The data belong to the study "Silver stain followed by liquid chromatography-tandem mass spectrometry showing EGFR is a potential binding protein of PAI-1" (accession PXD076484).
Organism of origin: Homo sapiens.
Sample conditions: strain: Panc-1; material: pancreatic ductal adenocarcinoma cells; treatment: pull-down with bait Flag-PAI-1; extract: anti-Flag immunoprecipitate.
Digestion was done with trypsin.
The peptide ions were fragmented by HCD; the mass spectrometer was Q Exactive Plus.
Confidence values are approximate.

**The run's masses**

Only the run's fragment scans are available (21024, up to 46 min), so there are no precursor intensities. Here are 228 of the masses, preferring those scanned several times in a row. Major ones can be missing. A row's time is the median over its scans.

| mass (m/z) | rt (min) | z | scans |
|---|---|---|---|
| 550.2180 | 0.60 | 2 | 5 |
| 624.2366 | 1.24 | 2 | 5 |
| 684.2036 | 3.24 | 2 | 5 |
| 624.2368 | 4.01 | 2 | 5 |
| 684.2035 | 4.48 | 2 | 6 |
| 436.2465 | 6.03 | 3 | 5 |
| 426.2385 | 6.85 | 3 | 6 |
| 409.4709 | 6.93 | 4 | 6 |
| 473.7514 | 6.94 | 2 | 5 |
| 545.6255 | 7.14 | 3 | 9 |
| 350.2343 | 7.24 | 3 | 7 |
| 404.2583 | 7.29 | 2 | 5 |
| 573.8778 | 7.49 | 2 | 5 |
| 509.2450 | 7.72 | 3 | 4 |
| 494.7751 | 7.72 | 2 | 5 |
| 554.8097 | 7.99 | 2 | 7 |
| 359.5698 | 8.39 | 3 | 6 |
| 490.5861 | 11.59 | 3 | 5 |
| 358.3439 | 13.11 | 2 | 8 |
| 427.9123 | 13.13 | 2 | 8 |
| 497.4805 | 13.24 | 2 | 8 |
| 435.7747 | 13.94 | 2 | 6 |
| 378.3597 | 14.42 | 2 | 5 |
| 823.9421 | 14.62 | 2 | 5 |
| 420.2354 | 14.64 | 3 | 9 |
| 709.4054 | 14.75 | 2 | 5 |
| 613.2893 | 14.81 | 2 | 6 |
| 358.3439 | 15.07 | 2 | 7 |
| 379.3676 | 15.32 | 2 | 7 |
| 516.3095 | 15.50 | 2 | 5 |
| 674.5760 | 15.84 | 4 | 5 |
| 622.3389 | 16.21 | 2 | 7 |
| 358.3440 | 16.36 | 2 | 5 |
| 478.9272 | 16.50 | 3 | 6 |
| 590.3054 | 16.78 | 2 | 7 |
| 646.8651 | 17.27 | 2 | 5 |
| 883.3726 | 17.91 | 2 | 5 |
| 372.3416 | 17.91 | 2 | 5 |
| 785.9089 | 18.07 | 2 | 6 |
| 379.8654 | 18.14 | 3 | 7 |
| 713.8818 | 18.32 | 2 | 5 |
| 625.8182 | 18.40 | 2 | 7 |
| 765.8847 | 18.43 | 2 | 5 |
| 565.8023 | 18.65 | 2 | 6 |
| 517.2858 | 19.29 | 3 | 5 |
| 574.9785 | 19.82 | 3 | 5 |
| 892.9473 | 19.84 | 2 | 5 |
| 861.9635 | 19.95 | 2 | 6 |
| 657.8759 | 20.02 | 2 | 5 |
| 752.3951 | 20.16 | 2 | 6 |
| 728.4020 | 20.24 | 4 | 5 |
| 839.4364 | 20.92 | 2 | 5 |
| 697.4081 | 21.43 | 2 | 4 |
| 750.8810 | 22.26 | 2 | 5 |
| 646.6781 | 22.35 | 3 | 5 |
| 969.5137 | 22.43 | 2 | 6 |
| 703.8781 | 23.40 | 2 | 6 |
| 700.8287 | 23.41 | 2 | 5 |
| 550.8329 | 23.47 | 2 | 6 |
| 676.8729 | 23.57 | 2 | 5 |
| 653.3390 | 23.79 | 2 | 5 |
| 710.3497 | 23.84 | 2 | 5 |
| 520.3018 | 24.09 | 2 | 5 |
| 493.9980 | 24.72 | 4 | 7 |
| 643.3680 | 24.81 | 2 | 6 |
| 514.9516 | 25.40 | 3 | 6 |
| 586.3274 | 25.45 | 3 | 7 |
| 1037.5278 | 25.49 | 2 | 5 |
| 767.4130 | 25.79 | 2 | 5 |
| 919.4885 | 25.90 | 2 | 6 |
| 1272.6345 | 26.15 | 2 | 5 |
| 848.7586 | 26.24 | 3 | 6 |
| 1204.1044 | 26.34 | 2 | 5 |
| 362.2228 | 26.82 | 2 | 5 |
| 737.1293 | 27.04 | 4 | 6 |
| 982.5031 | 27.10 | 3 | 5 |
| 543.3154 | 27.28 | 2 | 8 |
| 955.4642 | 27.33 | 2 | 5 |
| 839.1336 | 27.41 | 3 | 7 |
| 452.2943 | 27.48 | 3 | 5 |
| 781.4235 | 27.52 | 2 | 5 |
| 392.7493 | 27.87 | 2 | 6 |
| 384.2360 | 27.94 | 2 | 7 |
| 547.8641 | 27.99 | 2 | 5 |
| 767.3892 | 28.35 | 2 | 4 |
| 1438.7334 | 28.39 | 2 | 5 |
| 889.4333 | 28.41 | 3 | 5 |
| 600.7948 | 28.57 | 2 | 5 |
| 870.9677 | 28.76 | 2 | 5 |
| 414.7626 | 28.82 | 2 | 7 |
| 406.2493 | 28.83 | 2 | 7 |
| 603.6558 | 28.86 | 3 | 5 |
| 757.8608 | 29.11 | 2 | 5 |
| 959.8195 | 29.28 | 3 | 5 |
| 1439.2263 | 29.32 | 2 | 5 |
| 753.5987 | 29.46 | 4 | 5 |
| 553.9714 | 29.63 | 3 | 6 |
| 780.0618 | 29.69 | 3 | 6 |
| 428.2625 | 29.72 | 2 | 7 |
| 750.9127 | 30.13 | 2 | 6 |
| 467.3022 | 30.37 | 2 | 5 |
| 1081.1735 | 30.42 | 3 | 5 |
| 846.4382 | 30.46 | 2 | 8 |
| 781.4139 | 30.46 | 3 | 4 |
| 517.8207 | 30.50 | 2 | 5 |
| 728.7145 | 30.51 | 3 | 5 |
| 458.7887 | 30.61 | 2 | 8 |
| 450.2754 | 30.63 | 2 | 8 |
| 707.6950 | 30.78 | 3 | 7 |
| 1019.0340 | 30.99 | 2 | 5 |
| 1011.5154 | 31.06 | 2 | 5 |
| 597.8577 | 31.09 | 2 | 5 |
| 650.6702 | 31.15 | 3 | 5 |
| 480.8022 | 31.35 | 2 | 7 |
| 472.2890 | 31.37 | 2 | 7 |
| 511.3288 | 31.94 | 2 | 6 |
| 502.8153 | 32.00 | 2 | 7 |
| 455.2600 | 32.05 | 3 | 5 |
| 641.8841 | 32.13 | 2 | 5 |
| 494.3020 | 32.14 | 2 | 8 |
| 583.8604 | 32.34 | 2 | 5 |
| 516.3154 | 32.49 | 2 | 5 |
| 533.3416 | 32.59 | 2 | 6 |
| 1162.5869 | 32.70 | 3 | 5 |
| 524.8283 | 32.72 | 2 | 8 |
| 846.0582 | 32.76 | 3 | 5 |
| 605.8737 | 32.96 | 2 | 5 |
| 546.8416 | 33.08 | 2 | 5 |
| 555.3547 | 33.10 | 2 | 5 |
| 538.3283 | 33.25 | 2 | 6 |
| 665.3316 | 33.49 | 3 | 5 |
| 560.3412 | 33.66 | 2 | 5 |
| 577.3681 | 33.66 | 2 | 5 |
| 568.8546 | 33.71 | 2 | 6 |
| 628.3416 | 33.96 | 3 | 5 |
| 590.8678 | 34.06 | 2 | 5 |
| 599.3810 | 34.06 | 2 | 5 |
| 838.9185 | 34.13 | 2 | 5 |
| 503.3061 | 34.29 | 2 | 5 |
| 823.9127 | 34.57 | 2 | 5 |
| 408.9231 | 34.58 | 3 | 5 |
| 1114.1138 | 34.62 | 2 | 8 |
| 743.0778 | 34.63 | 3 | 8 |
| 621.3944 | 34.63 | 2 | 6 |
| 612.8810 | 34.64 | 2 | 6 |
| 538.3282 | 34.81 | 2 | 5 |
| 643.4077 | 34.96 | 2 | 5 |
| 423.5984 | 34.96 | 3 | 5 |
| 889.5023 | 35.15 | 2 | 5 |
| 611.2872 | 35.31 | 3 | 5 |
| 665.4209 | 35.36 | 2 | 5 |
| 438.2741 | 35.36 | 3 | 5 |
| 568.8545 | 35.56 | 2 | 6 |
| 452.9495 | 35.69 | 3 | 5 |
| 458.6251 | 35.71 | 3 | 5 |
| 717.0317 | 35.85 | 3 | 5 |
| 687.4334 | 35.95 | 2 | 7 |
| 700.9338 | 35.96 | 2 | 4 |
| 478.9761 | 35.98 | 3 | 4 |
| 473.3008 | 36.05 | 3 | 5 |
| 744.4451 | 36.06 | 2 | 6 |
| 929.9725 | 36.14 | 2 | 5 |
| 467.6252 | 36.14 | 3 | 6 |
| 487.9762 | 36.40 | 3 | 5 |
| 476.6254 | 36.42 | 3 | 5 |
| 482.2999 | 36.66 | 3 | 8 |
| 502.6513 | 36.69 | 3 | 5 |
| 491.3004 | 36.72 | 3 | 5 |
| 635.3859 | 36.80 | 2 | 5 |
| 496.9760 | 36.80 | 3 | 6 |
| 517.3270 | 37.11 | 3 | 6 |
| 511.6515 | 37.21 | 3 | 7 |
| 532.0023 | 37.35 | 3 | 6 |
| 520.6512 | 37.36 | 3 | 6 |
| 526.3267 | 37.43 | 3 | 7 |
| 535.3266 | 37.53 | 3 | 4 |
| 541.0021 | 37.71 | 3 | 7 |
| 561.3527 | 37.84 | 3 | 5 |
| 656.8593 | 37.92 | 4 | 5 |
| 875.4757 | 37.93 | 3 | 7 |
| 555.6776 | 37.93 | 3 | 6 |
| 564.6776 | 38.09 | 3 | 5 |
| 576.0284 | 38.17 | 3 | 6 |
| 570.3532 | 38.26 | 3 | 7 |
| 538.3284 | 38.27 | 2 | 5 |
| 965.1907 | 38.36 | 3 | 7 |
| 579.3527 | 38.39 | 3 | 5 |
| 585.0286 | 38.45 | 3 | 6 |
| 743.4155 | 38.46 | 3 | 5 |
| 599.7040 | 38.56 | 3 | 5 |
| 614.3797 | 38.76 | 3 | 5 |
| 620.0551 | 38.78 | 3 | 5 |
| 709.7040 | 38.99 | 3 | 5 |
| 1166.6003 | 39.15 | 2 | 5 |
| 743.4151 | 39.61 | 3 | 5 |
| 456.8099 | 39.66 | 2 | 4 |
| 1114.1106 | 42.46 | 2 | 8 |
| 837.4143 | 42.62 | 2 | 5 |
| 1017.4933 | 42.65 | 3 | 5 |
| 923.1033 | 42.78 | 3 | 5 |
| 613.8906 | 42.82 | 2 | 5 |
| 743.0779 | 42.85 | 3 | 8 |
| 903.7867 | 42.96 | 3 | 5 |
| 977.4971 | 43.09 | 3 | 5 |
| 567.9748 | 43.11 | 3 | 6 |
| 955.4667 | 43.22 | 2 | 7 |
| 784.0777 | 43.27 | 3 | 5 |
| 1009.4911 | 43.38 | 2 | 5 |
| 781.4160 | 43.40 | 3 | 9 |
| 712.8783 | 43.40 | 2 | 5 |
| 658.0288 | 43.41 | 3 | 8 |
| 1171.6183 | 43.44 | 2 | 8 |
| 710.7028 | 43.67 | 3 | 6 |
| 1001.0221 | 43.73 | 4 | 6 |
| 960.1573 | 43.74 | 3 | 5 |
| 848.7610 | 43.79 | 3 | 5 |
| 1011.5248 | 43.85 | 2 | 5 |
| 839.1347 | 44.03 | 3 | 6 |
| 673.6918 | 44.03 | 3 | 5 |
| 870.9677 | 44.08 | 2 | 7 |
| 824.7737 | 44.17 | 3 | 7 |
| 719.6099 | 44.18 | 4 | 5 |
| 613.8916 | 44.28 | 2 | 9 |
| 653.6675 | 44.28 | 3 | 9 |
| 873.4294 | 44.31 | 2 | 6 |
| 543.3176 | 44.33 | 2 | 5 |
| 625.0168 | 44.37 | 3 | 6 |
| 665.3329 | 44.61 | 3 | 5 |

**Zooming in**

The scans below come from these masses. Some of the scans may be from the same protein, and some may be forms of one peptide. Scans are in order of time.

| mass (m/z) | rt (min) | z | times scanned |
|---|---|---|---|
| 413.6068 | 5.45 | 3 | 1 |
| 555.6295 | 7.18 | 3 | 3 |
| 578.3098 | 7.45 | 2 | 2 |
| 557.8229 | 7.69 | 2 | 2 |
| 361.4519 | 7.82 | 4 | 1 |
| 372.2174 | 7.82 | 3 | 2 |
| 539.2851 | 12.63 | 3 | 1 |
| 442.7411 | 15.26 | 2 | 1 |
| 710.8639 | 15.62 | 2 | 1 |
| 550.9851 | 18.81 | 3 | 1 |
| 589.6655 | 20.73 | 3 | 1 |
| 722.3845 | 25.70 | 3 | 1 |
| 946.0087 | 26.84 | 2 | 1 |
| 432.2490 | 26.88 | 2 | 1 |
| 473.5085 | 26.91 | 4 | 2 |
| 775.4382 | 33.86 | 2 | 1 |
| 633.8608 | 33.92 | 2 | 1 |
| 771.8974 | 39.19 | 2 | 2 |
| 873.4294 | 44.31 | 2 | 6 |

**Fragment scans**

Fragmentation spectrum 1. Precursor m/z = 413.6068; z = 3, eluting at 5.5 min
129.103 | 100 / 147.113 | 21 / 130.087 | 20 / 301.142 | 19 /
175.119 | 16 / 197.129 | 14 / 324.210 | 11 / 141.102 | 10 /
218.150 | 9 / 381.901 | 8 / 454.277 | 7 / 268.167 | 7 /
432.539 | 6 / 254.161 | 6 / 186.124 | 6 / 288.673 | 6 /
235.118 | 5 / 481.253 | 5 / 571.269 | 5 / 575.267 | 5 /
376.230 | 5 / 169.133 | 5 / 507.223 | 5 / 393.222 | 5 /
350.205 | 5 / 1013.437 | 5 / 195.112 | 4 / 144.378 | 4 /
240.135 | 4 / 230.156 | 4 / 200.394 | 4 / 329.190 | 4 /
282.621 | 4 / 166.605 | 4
Peptide call: unassigned

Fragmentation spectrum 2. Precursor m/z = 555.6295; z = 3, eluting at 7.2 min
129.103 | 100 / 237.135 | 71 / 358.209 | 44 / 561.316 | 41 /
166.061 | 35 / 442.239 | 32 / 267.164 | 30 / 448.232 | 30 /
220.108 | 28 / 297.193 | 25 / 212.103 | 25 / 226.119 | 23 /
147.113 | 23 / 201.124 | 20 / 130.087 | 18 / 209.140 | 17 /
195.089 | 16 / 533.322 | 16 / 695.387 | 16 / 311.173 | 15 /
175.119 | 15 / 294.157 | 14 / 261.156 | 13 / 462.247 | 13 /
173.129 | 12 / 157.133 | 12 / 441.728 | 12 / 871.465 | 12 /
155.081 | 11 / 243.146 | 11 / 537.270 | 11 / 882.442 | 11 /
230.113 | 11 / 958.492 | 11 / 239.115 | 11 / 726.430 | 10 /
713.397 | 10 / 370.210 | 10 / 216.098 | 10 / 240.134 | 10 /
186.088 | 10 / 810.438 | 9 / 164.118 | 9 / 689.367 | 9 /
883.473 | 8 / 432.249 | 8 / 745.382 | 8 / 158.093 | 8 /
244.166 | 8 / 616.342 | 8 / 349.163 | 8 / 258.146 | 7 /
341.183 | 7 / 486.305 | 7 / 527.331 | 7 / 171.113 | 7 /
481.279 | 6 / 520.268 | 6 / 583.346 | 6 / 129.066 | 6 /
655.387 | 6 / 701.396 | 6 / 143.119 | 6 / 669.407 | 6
Peptide call: QTPELTLHEIVC[+57.0215]PK
Match confidence: highly likely, 90%
Matched peaks: 147.113 y1, 244.166 y2, 616.342 y5, 745.382 y6, 882.442 y7, 441.728 y7 2+, 230.113 b2, 129.103 y1-H2O, 130.087 y1-NH3, 212.103 b2-H2O

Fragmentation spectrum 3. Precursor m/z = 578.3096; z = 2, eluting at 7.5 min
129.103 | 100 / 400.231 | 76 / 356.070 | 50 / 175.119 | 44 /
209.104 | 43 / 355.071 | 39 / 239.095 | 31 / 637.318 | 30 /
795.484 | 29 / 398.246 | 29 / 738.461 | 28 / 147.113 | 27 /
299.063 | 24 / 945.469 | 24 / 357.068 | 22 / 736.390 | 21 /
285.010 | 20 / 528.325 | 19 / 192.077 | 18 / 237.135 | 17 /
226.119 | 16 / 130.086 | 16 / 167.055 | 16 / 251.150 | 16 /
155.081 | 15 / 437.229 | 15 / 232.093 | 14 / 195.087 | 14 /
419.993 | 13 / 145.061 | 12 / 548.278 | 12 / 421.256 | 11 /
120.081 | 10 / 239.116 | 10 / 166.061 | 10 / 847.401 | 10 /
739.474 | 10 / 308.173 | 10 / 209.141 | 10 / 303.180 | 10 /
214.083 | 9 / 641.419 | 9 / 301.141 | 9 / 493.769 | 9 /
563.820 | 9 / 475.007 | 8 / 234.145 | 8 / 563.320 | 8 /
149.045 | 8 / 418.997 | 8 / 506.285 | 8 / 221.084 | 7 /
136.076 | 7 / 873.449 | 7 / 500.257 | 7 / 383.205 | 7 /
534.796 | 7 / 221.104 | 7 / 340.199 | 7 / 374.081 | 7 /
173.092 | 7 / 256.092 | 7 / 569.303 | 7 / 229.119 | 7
Peptide call: SGSEGPLKPGAR
Match confidence: almost certain, 99%
Matched peaks: 175.119 y1, 303.180 y3, 400.231 y4, 528.325 y5, 641.419 y6, 738.461 y7, 795.484 y8, 398.246 y8 2+, 506.285 y10 2+, 534.796 y11 2+, 145.061 b2, 232.093 b3, 383.205 y4-NH3, 214.083 b3-H2O, 569.303 prec-H2O 2+, 226.119 internal PGA

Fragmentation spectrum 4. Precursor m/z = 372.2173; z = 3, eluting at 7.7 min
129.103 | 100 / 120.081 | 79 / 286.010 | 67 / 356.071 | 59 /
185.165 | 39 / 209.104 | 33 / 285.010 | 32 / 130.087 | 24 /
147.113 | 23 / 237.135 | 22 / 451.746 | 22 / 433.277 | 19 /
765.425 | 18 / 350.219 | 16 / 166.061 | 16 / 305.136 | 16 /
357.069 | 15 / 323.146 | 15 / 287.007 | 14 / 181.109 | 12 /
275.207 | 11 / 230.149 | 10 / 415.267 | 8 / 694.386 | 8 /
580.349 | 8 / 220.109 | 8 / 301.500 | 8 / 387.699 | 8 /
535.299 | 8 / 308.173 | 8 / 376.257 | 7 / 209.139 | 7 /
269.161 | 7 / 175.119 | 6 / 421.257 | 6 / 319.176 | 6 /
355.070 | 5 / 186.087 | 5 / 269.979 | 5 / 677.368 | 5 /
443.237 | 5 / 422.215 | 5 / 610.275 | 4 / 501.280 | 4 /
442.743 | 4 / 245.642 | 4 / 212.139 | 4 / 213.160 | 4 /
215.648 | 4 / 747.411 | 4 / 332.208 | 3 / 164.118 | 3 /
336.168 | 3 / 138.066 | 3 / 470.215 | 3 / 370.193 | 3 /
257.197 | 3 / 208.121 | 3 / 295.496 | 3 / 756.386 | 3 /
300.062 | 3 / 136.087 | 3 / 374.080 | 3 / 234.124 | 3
Peptide call: LVHANFGTKK
Match confidence: almost certain, 99%
Matched peaks: 147.113 y1, 275.207 y2, 376.257 y3, 433.277 y4, 580.349 y5, 694.386 y6, 765.425 y7, 451.746 y8 2+, 301.500 y8 3+, 501.280 y9 2+, 213.160 b2, 350.219 b3, 421.257 b4, 535.299 b5, 129.103 y1-H2O, 130.087 y1-NH3, 257.197 y2-H2O, 415.267 y4-H2O, 677.368 y6-NH3, 747.411 y7-H2O, 442.743 y8-H2O 2+, 443.237 y8-NH3 2+, 332.208 b3-H2O, 185.165 a2, 308.173 internal VHA, 323.146 internal HAN, 422.215 internal VHAN, 470.215 internal HANF, 120.081 imm. F

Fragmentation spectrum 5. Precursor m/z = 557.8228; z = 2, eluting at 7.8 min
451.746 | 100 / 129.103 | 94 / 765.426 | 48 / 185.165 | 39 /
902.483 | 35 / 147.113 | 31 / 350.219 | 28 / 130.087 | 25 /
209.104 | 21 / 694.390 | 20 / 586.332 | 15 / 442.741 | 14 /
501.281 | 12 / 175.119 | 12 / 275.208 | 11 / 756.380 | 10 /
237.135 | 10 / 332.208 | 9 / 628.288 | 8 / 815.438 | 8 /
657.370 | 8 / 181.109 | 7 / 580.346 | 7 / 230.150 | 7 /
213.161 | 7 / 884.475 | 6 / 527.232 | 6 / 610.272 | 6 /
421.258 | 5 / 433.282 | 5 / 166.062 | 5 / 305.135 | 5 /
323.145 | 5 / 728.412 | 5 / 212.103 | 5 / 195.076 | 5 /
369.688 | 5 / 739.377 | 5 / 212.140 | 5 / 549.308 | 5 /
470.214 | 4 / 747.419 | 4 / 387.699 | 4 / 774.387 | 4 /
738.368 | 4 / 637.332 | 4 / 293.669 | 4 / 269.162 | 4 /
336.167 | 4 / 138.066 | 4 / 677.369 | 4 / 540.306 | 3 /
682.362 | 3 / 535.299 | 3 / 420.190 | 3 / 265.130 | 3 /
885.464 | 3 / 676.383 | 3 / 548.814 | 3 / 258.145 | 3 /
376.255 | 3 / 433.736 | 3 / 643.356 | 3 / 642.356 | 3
The same neutral mass as scan 4, at another charge and at about the same time. Shared peaks include that scan's y2, y3, y4, y5, y6, y7, y8 2+ and y9 2+.
Peptide call: LVHANFGTKK
Match confidence: almost certain, 99%
Matched peaks: 147.113 y1, 275.208 y2, 376.255 y3, 433.282 y4, 580.346 y5, 694.390 y6, 765.426 y7, 902.483 y8, 451.746 y8 2+, 501.281 y9 2+, 213.161 b2, 350.219 b3, 421.258 b4, 535.299 b5, 682.362 b6, 129.103 y1-H2O, 130.087 y1-NH3, 676.383 y6-H2O, 677.369 y6-NH3, 747.419 y7-H2O, 884.475 y8-H2O, 885.464 y8-NH3, 442.741 y8-H2O 2+, 332.208 b3-H2O, 185.165 a2, 548.814 prec-H2O 2+, 549.308 prec-NH3 2+, 181.109 internal HA-CO, 209.104 internal HA, 212.140 internal TK-H2O, 230.150 internal TK, 237.135 internal VH, 323.145 internal HAN, 420.190 internal NFGT, 470.214 internal HANF

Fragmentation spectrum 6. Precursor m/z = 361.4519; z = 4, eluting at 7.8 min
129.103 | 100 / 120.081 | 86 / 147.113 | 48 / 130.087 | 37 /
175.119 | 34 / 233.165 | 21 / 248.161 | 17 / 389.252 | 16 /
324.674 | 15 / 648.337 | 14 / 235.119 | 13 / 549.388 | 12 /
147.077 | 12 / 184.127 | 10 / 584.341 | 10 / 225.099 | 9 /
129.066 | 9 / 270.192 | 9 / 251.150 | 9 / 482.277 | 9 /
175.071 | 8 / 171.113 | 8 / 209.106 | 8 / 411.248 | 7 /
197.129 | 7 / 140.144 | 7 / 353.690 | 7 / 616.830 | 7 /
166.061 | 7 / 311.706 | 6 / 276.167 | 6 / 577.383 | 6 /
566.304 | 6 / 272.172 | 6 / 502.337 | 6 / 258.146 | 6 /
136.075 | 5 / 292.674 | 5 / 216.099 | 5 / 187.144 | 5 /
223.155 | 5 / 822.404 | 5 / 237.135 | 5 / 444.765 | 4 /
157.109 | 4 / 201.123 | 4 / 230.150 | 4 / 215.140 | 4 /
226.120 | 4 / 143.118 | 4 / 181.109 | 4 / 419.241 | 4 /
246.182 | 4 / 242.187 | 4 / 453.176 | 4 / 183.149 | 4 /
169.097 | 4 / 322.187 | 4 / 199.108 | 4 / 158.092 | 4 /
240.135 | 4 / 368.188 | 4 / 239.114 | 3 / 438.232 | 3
Peptide call: IPTNEHLRPHTK
Match confidence: almost certain, 99%
Matched peaks: 147.113 y1, 248.161 y2, 482.277 y4, 444.765 y7 2+, 566.304 y9 2+, 616.830 y10 2+, 129.103 y1-H2O, 130.087 y1-NH3, 230.150 y2-H2O, 368.188 y3-NH3, 183.149 a2

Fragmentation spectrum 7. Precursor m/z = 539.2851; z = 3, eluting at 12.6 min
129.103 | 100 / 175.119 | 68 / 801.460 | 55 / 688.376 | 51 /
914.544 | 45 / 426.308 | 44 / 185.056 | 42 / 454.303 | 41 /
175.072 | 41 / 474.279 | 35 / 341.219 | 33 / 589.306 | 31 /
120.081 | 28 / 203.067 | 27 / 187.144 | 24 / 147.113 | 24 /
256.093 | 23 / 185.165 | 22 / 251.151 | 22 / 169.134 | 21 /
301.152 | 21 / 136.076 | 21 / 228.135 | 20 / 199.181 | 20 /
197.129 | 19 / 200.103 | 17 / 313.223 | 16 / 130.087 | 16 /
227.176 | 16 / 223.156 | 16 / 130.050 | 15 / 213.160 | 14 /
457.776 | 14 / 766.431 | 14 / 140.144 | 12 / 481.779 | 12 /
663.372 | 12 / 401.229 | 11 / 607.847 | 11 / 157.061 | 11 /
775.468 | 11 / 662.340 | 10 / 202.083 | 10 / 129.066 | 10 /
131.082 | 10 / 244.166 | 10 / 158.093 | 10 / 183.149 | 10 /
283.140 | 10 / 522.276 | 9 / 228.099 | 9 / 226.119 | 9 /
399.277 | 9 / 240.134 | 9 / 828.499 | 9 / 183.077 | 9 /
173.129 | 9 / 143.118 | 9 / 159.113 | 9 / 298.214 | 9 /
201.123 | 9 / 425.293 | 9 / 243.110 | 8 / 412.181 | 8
Peptide call: DSAQNSVIIVDKNGR
Match confidence: almost certain, 99%
Matched peaks: 175.119 y1, 474.279 y4, 589.306 y5, 688.376 y6, 801.460 y7, 401.229 y7 2+, 914.544 y8, 457.776 y8 2+, 607.847 y11 2+, 203.067 b2, 158.093 y1-NH3, 185.056 b2-H2O, 256.093 b3-H2O, 175.072 a2, 283.140 internal NSV-H2O, 301.152 internal NSV

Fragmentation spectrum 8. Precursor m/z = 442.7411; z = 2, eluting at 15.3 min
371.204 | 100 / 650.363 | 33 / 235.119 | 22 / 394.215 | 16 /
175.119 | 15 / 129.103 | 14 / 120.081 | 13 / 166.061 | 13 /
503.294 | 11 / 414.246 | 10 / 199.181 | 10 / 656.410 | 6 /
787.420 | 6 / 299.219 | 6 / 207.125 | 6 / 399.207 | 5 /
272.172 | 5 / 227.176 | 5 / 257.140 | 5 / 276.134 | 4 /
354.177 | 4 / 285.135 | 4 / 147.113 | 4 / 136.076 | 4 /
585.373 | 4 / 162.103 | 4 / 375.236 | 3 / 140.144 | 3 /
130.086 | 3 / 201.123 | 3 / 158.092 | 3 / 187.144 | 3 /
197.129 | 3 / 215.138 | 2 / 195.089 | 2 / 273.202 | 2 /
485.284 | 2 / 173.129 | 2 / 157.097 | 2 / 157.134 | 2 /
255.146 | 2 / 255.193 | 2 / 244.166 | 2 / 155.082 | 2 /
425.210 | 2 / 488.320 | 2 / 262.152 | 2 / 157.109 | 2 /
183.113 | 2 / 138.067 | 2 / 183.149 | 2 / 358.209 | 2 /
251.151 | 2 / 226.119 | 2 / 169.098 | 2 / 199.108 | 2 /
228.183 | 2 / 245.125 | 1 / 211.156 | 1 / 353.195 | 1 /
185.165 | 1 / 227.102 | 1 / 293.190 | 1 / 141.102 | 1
Peptide call: PHFQLSR
Match confidence: almost certain, 99%
Matched peaks: 175.119 y1, 262.152 y2, 375.236 y3, 503.294 y4, 650.363 y5, 787.420 y6, 394.215 y6 2+, 235.119 b2, 157.109 y1-H2O, 158.092 y1-NH3, 245.125 y2-NH3, 358.209 y3-NH3, 485.284 y4-H2O, 207.125 a2, 120.081 imm. F

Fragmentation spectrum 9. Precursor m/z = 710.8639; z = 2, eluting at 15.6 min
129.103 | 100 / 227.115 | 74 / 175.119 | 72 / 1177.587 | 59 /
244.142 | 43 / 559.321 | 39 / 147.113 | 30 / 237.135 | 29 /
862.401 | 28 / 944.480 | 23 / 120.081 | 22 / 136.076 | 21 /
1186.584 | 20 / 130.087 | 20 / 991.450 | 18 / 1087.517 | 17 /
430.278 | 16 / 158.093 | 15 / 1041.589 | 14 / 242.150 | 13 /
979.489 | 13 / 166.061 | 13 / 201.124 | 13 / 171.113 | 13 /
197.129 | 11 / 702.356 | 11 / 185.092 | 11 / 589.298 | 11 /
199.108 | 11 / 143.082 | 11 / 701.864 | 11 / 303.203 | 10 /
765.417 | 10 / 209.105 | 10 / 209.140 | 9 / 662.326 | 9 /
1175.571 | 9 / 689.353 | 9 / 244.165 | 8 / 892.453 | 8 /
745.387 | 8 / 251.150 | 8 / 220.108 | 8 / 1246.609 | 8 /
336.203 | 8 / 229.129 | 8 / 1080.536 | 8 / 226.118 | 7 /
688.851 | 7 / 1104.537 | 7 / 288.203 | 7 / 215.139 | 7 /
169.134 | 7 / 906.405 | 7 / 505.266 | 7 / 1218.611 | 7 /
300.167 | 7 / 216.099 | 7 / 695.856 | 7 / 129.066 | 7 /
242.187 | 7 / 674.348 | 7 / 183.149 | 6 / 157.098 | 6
Peptide call: SRPTSFADELAAR
Match confidence: almost certain, 99%
Matched peaks: 175.119 y1, 430.278 y4, 559.321 y5, 674.348 y6, 745.387 y7, 892.453 y8, 979.489 y9, 1080.536 y10, 1177.587 y11, 589.298 y11 2+, 244.142 b2, 862.401 b8, 991.450 b9, 1104.537 b10, 1175.571 b11, 1246.609 b12, 158.093 y1-NH3, 229.129 y2-NH3, 300.167 y3-NH3, 227.115 b2-NH3, 1087.517 b10-NH3, 1218.611 a12, 701.864 prec-H2O 2+, 702.356 prec-NH3 2+, 143.082 internal AA, 171.113 internal PT-CO, 199.108 internal PT, 120.081 imm. F

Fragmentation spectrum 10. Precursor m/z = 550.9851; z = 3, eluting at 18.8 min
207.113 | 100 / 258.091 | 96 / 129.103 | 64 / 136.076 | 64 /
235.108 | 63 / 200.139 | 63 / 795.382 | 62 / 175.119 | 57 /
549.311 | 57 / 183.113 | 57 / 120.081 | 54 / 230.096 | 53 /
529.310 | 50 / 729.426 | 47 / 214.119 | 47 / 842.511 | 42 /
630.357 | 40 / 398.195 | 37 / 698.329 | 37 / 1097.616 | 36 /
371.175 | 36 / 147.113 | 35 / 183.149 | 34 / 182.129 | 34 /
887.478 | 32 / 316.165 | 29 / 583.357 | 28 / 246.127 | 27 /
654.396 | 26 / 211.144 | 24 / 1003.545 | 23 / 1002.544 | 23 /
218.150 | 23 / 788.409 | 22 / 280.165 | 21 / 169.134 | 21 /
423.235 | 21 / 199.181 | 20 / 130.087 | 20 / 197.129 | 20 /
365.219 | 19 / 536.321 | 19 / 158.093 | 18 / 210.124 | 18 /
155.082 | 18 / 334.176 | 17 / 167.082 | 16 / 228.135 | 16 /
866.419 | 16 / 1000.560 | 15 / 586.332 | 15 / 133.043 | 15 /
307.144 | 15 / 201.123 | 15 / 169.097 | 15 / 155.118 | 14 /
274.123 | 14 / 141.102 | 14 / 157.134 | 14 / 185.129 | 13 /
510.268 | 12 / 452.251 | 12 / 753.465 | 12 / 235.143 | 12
Peptide call: QVVNLPLVERPVC[+57.0215]K
Match confidence: almost certain, 98%
Matched peaks: 147.113 y1, 307.144 y2, 788.409 y6, 887.478 y7, 1000.560 y8, 1097.616 y9, 549.311 y9 2+, 228.135 b2, 129.103 y1-H2O, 130.087 y1-NH3, 210.124 b2-H2O, 423.235 b4-H2O, 536.321 b5-H2O, 200.139 a2, 133.043 imm. C(cam)

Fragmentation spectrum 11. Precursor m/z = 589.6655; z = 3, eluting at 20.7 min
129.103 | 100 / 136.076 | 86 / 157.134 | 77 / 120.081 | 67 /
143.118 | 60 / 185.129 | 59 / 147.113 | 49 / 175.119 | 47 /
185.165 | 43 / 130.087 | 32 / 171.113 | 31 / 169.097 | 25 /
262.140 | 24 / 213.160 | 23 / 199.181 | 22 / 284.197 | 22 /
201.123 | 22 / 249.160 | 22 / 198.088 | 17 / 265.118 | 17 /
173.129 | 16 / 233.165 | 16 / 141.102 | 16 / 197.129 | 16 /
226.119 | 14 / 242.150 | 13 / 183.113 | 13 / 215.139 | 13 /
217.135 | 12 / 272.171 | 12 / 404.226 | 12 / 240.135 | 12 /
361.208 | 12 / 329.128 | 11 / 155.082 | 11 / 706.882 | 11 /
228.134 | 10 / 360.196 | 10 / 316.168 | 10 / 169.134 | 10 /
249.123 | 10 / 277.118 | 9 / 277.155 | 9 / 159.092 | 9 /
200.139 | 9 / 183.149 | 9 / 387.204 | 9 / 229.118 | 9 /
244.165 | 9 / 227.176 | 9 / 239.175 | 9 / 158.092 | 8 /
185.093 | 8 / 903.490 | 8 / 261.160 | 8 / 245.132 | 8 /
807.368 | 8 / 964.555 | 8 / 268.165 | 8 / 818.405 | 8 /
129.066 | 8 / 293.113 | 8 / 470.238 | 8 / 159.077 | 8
Peptide call: ALVAPAFAHTSQVLVDK
Match confidence: highly likely, 85%
Matched peaks: 147.113 y1, 262.140 y2, 361.208 y3, 706.882 y13 2+, 185.129 b2, 284.197 b3, 129.103 y1-H2O, 130.087 y1-NH3, 157.134 a2, 240.135 internal APA, 268.165 internal VAP, 316.168 internal PAF, 387.204 internal APAF, 120.081 imm. F

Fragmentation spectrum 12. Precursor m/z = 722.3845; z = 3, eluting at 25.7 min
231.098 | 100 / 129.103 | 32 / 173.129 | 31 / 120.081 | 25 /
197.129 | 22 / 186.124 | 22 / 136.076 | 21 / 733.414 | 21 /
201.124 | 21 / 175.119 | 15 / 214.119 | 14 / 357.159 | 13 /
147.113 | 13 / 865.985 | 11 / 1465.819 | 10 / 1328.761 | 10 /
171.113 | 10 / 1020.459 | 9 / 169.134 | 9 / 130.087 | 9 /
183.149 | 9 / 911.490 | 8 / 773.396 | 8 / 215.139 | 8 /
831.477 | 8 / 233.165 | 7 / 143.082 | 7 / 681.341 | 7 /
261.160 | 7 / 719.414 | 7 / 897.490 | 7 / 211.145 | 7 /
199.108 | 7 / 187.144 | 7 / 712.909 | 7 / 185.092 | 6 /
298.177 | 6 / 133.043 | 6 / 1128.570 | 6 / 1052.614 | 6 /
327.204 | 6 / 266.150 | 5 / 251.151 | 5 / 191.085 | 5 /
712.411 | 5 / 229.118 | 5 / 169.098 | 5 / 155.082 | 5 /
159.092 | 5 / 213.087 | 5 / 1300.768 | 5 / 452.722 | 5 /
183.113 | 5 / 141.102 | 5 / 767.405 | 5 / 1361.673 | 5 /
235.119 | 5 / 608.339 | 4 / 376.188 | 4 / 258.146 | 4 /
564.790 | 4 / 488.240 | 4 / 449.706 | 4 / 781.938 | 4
Peptide call: LKRPIELSDYIHPVC[+57.0215]LPD
Match confidence: highly likely, 90%
Matched peaks: 231.098 y2, 1052.614 b9, 608.339 b10 2+, 1328.761 b11, 1465.819 b12, 733.414 b12 2+, 781.938 b13 2+, 831.477 b14 2+, 911.490 b15 2+, 213.087 y2-H2O, 1300.768 a11, 357.159 internal PVC[+57.0215], 133.043 imm. C(cam), 136.076 imm. Y

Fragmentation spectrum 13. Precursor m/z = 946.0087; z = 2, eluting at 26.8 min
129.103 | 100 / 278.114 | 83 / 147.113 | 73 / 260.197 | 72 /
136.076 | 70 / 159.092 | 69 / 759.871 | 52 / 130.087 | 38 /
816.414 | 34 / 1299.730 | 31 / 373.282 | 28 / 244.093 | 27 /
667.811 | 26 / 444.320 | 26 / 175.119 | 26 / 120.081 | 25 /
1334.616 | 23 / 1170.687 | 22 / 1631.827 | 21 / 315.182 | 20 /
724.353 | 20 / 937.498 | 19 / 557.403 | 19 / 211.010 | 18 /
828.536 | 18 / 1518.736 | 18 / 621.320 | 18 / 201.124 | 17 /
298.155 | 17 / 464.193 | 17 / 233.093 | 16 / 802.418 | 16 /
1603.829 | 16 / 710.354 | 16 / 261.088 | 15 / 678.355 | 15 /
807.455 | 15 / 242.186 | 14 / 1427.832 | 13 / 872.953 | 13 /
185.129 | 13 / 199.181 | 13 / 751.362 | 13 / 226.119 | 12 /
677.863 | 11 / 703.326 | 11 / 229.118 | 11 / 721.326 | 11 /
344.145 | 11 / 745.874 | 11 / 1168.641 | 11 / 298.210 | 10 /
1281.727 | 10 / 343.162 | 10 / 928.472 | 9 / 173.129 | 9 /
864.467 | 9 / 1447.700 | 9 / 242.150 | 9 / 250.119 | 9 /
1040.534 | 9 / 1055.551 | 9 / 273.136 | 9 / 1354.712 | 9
Peptide call: YNWKENLDRDIALLK
Match confidence: almost certain, 99%
Matched peaks: 147.113 y1, 260.197 y2, 373.282 y3, 444.320 y4, 557.403 y5, 828.536 y7, 1170.687 y10, 1299.730 y11, 1427.832 y12, 807.455 y13 2+, 278.114 b2, 464.193 b3, 721.326 b5, 1334.616 b10, 667.811 b10 2+, 1447.700 b11, 724.353 b11 2+, 1518.736 b12, 759.871 b12 2+, 1631.827 b13, 816.414 b13 2+, 872.953 b14 2+, 129.103 y1-H2O, 130.087 y1-NH3, 242.186 y2-H2O, 1281.727 y11-H2O, 261.088 b2-NH3, 703.326 b5-H2O, 751.362 b12-NH3 2+, 250.119 a2, 1603.829 a13, 937.498 prec-NH3 2+, 185.129 internal IA, 201.124 internal LD-CO, 229.118 internal LD, 244.093 internal EN, 298.210 internal IAL, 315.182 internal WK, 343.162 internal NLD, 136.076 imm. Y, 159.092 imm. W

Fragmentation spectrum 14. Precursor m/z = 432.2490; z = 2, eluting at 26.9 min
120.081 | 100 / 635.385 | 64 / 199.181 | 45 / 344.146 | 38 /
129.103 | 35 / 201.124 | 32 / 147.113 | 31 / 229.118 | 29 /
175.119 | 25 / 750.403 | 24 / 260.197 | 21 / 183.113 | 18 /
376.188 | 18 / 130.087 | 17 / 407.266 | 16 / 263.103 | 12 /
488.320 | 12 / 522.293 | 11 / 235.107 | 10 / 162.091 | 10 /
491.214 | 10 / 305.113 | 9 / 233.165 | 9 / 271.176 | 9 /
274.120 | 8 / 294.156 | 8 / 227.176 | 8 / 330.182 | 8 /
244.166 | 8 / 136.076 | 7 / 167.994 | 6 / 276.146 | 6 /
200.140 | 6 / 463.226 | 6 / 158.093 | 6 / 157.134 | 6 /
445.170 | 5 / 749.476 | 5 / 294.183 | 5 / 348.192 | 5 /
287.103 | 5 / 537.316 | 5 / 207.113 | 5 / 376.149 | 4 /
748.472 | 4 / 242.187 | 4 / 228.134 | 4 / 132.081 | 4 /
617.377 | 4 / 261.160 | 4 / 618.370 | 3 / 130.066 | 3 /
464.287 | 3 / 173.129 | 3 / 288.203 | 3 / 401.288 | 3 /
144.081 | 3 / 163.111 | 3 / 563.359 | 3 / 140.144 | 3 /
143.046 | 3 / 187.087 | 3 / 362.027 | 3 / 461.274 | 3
Peptide call: LDDLFLK
Match confidence: about even, 60%
Alternatives: LDLDFLK, less likely, 25%
More than one sequence is compatible with the scan.
Matched peaks (first sequence): 147.113 y1, 260.197 y2, 407.266 y3, 750.403 y6, 229.118 b2, 344.146 b3, 129.103 y1-H2O, 130.087 y1-NH3, 242.187 y2-H2O, 201.124 a2, 233.165 internal LF-CO, 261.160 internal LF, 376.188 internal DLF, 491.214 internal DDLF, 120.081 imm. F

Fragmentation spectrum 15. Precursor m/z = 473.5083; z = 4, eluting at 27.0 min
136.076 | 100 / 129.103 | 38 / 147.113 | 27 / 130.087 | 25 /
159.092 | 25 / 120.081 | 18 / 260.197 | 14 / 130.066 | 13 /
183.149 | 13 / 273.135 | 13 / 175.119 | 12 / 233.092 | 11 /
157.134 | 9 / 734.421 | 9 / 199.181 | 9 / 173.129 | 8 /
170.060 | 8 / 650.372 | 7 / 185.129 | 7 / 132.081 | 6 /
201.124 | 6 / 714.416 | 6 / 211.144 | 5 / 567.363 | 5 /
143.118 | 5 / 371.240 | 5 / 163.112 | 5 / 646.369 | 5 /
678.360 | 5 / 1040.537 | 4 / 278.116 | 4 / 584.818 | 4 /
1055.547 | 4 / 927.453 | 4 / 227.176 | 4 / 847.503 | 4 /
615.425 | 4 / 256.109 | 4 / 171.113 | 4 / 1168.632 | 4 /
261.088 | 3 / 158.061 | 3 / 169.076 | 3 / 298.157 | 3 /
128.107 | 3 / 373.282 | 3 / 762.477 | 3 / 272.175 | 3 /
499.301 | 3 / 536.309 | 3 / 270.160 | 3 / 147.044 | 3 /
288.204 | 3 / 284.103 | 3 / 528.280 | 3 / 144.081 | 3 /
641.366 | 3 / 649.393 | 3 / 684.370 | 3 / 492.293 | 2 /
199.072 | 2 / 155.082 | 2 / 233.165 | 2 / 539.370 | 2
The same neutral mass as scan 13, at another charge and at about the same time. Shared peaks include that scan's b2, y1, y2 and y3.
Peptide call: YNWKENLDRDIALLK
Match confidence: highly likely, 90%
Matched peaks: 147.113 y1, 260.197 y2, 373.282 y3, 650.372 y11 2+, 714.416 y12 2+, 278.116 b2, 129.103 y1-H2O, 130.087 y1-NH3, 641.366 y11-H2O 2+, 261.088 b2-NH3, 157.134 internal IA-CO, 185.129 internal IA, 199.181 internal LL-CO, 227.176 internal LL, 136.076 imm. Y, 159.092 imm. W

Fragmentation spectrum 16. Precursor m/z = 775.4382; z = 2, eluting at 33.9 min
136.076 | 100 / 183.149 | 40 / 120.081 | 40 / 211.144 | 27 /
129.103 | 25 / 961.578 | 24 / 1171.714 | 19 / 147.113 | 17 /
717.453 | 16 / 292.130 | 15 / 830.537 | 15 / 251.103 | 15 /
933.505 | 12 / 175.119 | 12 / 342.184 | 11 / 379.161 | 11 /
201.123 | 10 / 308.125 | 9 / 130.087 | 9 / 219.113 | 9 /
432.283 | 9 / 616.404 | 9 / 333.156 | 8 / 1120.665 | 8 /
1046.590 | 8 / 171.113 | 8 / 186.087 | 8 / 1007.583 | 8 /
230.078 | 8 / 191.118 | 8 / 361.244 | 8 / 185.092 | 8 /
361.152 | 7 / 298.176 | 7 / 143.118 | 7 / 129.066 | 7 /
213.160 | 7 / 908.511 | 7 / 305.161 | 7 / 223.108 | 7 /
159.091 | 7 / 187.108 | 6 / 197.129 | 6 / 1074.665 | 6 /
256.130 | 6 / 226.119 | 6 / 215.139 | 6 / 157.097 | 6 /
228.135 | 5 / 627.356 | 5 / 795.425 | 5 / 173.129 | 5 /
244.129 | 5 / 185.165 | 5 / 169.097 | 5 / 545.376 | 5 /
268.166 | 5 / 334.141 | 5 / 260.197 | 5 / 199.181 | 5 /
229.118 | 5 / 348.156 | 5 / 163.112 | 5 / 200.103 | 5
Peptide call: AGYSPIMLTALATLK
Match confidence: almost certain, 99%
Matched peaks: 147.113 y1, 260.197 y2, 361.244 y3, 432.283 y4, 616.404 y6, 717.453 y7, 830.537 y8, 961.578 y9, 1074.665 y10, 1171.714 y11, 129.066 b2, 292.130 b3, 379.161 b4, 129.103 y1-H2O, 130.087 y1-NH3, 361.152 b4-H2O, 298.176 internal SPI, 308.125 internal GYS, 342.184 internal PIM, 348.156 internal YSP, 627.356 internal PIMLTA, 136.076 imm. Y

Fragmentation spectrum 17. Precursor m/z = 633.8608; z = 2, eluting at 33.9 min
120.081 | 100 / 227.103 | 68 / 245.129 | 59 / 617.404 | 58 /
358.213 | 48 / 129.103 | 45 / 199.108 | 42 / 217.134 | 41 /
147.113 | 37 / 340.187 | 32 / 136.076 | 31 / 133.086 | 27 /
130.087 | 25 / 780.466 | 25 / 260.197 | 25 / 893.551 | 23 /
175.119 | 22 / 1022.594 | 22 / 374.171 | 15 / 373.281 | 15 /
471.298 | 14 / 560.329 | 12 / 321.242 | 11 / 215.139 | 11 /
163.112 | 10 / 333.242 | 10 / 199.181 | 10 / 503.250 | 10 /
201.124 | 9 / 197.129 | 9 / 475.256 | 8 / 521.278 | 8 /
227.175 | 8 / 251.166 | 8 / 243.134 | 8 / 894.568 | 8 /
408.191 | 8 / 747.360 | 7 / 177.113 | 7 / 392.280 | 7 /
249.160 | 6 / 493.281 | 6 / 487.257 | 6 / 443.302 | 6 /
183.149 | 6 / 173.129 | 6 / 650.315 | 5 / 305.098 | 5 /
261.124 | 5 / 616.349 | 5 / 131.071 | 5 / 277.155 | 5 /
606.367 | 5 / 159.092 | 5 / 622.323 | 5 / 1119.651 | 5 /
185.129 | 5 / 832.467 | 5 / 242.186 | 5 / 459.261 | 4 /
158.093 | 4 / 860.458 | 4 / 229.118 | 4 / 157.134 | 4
Peptide call: FPELYPFLLK
Match confidence: almost certain, 99%
Matched peaks: 147.113 y1, 260.197 y2, 373.281 y3, 617.404 y5, 780.466 y6, 893.551 y7, 1022.594 y8, 1119.651 y9, 560.329 y9 2+, 245.129 b2, 374.171 b3, 487.257 b4, 650.315 b5, 129.103 y1-H2O, 130.087 y1-NH3, 242.186 y2-H2O, 217.134 a2, 459.261 a4, 622.323 a5, 199.108 internal PE-CO, 199.181 internal LL-CO, 215.139 internal EL-CO, 227.103 internal PE, 227.175 internal LL, 243.134 internal EL, 249.160 internal LY-CO, 261.124 internal YP, 277.155 internal LY, 340.187 internal PEL, 358.213 internal PFL, 408.191 internal YPF, 471.298 internal PFLL, 503.250 internal PELY, 521.278 internal LYPF, 120.081 imm. F, 136.076 imm. Y

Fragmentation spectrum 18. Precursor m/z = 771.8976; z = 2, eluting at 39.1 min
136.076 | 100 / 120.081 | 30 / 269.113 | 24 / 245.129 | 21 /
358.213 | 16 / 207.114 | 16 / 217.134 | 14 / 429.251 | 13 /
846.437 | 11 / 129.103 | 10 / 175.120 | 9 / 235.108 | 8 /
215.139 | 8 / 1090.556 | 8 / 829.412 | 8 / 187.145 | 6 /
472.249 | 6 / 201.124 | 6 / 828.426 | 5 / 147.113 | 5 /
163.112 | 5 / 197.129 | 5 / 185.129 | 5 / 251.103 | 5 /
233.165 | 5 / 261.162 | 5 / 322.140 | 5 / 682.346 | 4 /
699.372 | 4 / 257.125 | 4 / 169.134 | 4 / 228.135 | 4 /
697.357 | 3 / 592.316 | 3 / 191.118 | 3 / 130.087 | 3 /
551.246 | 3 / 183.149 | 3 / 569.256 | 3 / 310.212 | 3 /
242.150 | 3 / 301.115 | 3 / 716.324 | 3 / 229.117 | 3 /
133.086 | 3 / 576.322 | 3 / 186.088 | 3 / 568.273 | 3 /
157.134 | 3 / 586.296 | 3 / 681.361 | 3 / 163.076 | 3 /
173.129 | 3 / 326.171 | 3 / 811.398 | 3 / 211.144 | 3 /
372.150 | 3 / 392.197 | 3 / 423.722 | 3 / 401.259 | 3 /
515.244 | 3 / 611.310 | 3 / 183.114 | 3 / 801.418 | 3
Peptide call: LTLDNAAFPFLAYS
Match confidence: highly likely, 90%
Matched peaks: 269.113 y2, 697.357 y6, 215.139 b2, 699.372 b7, 846.437 b8, 1090.556 b10, 251.103 y2-H2O, 322.140 y3-H2O, 197.129 b2-H2O, 310.212 b3-H2O, 611.310 b6-NH3, 681.361 b7-H2O, 682.346 b7-NH3, 828.426 b8-H2O, 829.412 b8-NH3, 187.145 a2, 157.134 internal LA-CO, 185.129 internal LA, 186.088 internal NA, 201.124 internal LD-CO, 207.114 internal AY-CO, 217.134 internal FP-CO, 229.117 internal LD, 233.165 internal FL-CO, 235.108 internal AY, 245.129 internal FP, 257.125 internal NAA, 261.162 internal FL, 301.115 internal DNA, 358.213 internal PFL, 372.150 internal DNAA, 392.197 internal FPF, 429.251 internal PFLA, 592.316 internal PFLAY, 120.081 imm. F, 136.076 imm. Y

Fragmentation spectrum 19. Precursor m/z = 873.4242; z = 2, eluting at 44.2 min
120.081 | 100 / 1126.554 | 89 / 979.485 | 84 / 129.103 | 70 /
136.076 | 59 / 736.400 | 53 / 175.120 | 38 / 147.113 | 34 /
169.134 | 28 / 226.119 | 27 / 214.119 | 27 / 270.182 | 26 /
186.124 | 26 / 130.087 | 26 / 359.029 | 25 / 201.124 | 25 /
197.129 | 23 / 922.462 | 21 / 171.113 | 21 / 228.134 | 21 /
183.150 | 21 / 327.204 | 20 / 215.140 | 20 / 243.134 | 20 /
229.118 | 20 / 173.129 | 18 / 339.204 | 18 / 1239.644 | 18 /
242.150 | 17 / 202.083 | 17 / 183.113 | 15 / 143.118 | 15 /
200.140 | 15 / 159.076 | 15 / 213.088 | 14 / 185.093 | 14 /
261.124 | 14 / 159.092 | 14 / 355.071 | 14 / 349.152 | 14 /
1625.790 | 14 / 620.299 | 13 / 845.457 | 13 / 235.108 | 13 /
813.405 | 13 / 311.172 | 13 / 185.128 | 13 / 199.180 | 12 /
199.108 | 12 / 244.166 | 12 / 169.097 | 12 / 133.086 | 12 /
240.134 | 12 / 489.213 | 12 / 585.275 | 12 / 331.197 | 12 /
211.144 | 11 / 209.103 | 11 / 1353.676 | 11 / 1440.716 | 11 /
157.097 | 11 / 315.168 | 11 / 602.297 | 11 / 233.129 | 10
Peptide call: SAFSNLFGGEPLSYTR
Match confidence: highly likely, 90%
Matched peaks: 175.120 y1, 736.400 y6, 922.462 y8, 979.485 y9, 1126.554 y10, 1239.644 y11, 1353.676 y12, 1440.716 y13, 159.076 b2, 620.299 b6, 489.213 b5-H2O, 602.297 b6-H2O, 315.168 internal SNL, 349.152 internal FSN, 120.081 imm. F, 136.076 imm. Y

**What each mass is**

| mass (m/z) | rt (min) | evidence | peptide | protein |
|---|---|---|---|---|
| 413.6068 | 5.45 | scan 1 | unassigned | - |
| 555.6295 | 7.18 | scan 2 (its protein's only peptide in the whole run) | QTPELTLHEIVC[+57.0215]PK | ADAMDEC1 (rests on one peptide) |
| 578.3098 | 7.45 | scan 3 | SGSEGPLKPGAR | COL18A1 |
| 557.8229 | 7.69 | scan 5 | LVHANFGTKK | TFRC |
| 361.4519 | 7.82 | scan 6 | IPTNEHLRPHTK | TRRAP |
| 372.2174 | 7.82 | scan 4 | LVHANFGTKK | TFRC |
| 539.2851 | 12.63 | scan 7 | DSAQNSVIIVDKNGR | TFRC |
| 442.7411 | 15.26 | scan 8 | PHFQLSR | TMEM33 |
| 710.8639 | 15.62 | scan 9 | SRPTSFADELAAR | WASHC2C (or a close relative) |
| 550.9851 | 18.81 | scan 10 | QVVNLPLVERPVC[+57.0215]K | F2 of Bos taurus, a contaminant |
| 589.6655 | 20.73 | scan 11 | ALVAPAFAHTSQVLVDK | CAD |
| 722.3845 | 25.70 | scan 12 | LKRPIELSDYIHPVC[+57.0215]LPD | F2 of Bos taurus, a contaminant |
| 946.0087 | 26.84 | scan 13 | YNWKENLDRDIALLK | F2 of Bos taurus, a contaminant |
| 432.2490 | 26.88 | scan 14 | LDDLFLK (uncertain) | LRPPRC, if the peptide is right |
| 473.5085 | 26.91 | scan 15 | YNWKENLDRDIALLK | F2 of Bos taurus, a contaminant |
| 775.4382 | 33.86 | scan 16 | AGYSPIMLTALATLK | KANK2 |
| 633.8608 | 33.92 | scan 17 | FPELYPFLLK | THADA |
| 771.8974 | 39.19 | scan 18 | LTLDNAAFPFLAYS | TFRC |
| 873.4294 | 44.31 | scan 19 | SAFSNLFGGEPLSYTR | TFRC |

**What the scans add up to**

- Scans 4, 5, 7, 18 and 19: 4 peptides of Transferrin receptor protein 1 (TFRC, P02786). These scans cover residues 7-22, 194-208, 232-241 and 535-548 of its 760 residues.
- Scans 10, 12, 13 and 15: 3 peptides of Prothrombin (F2, P00735, Bos taurus), a common contaminant. These scans cover residues 456-488 and 527-540 of its 625 residues.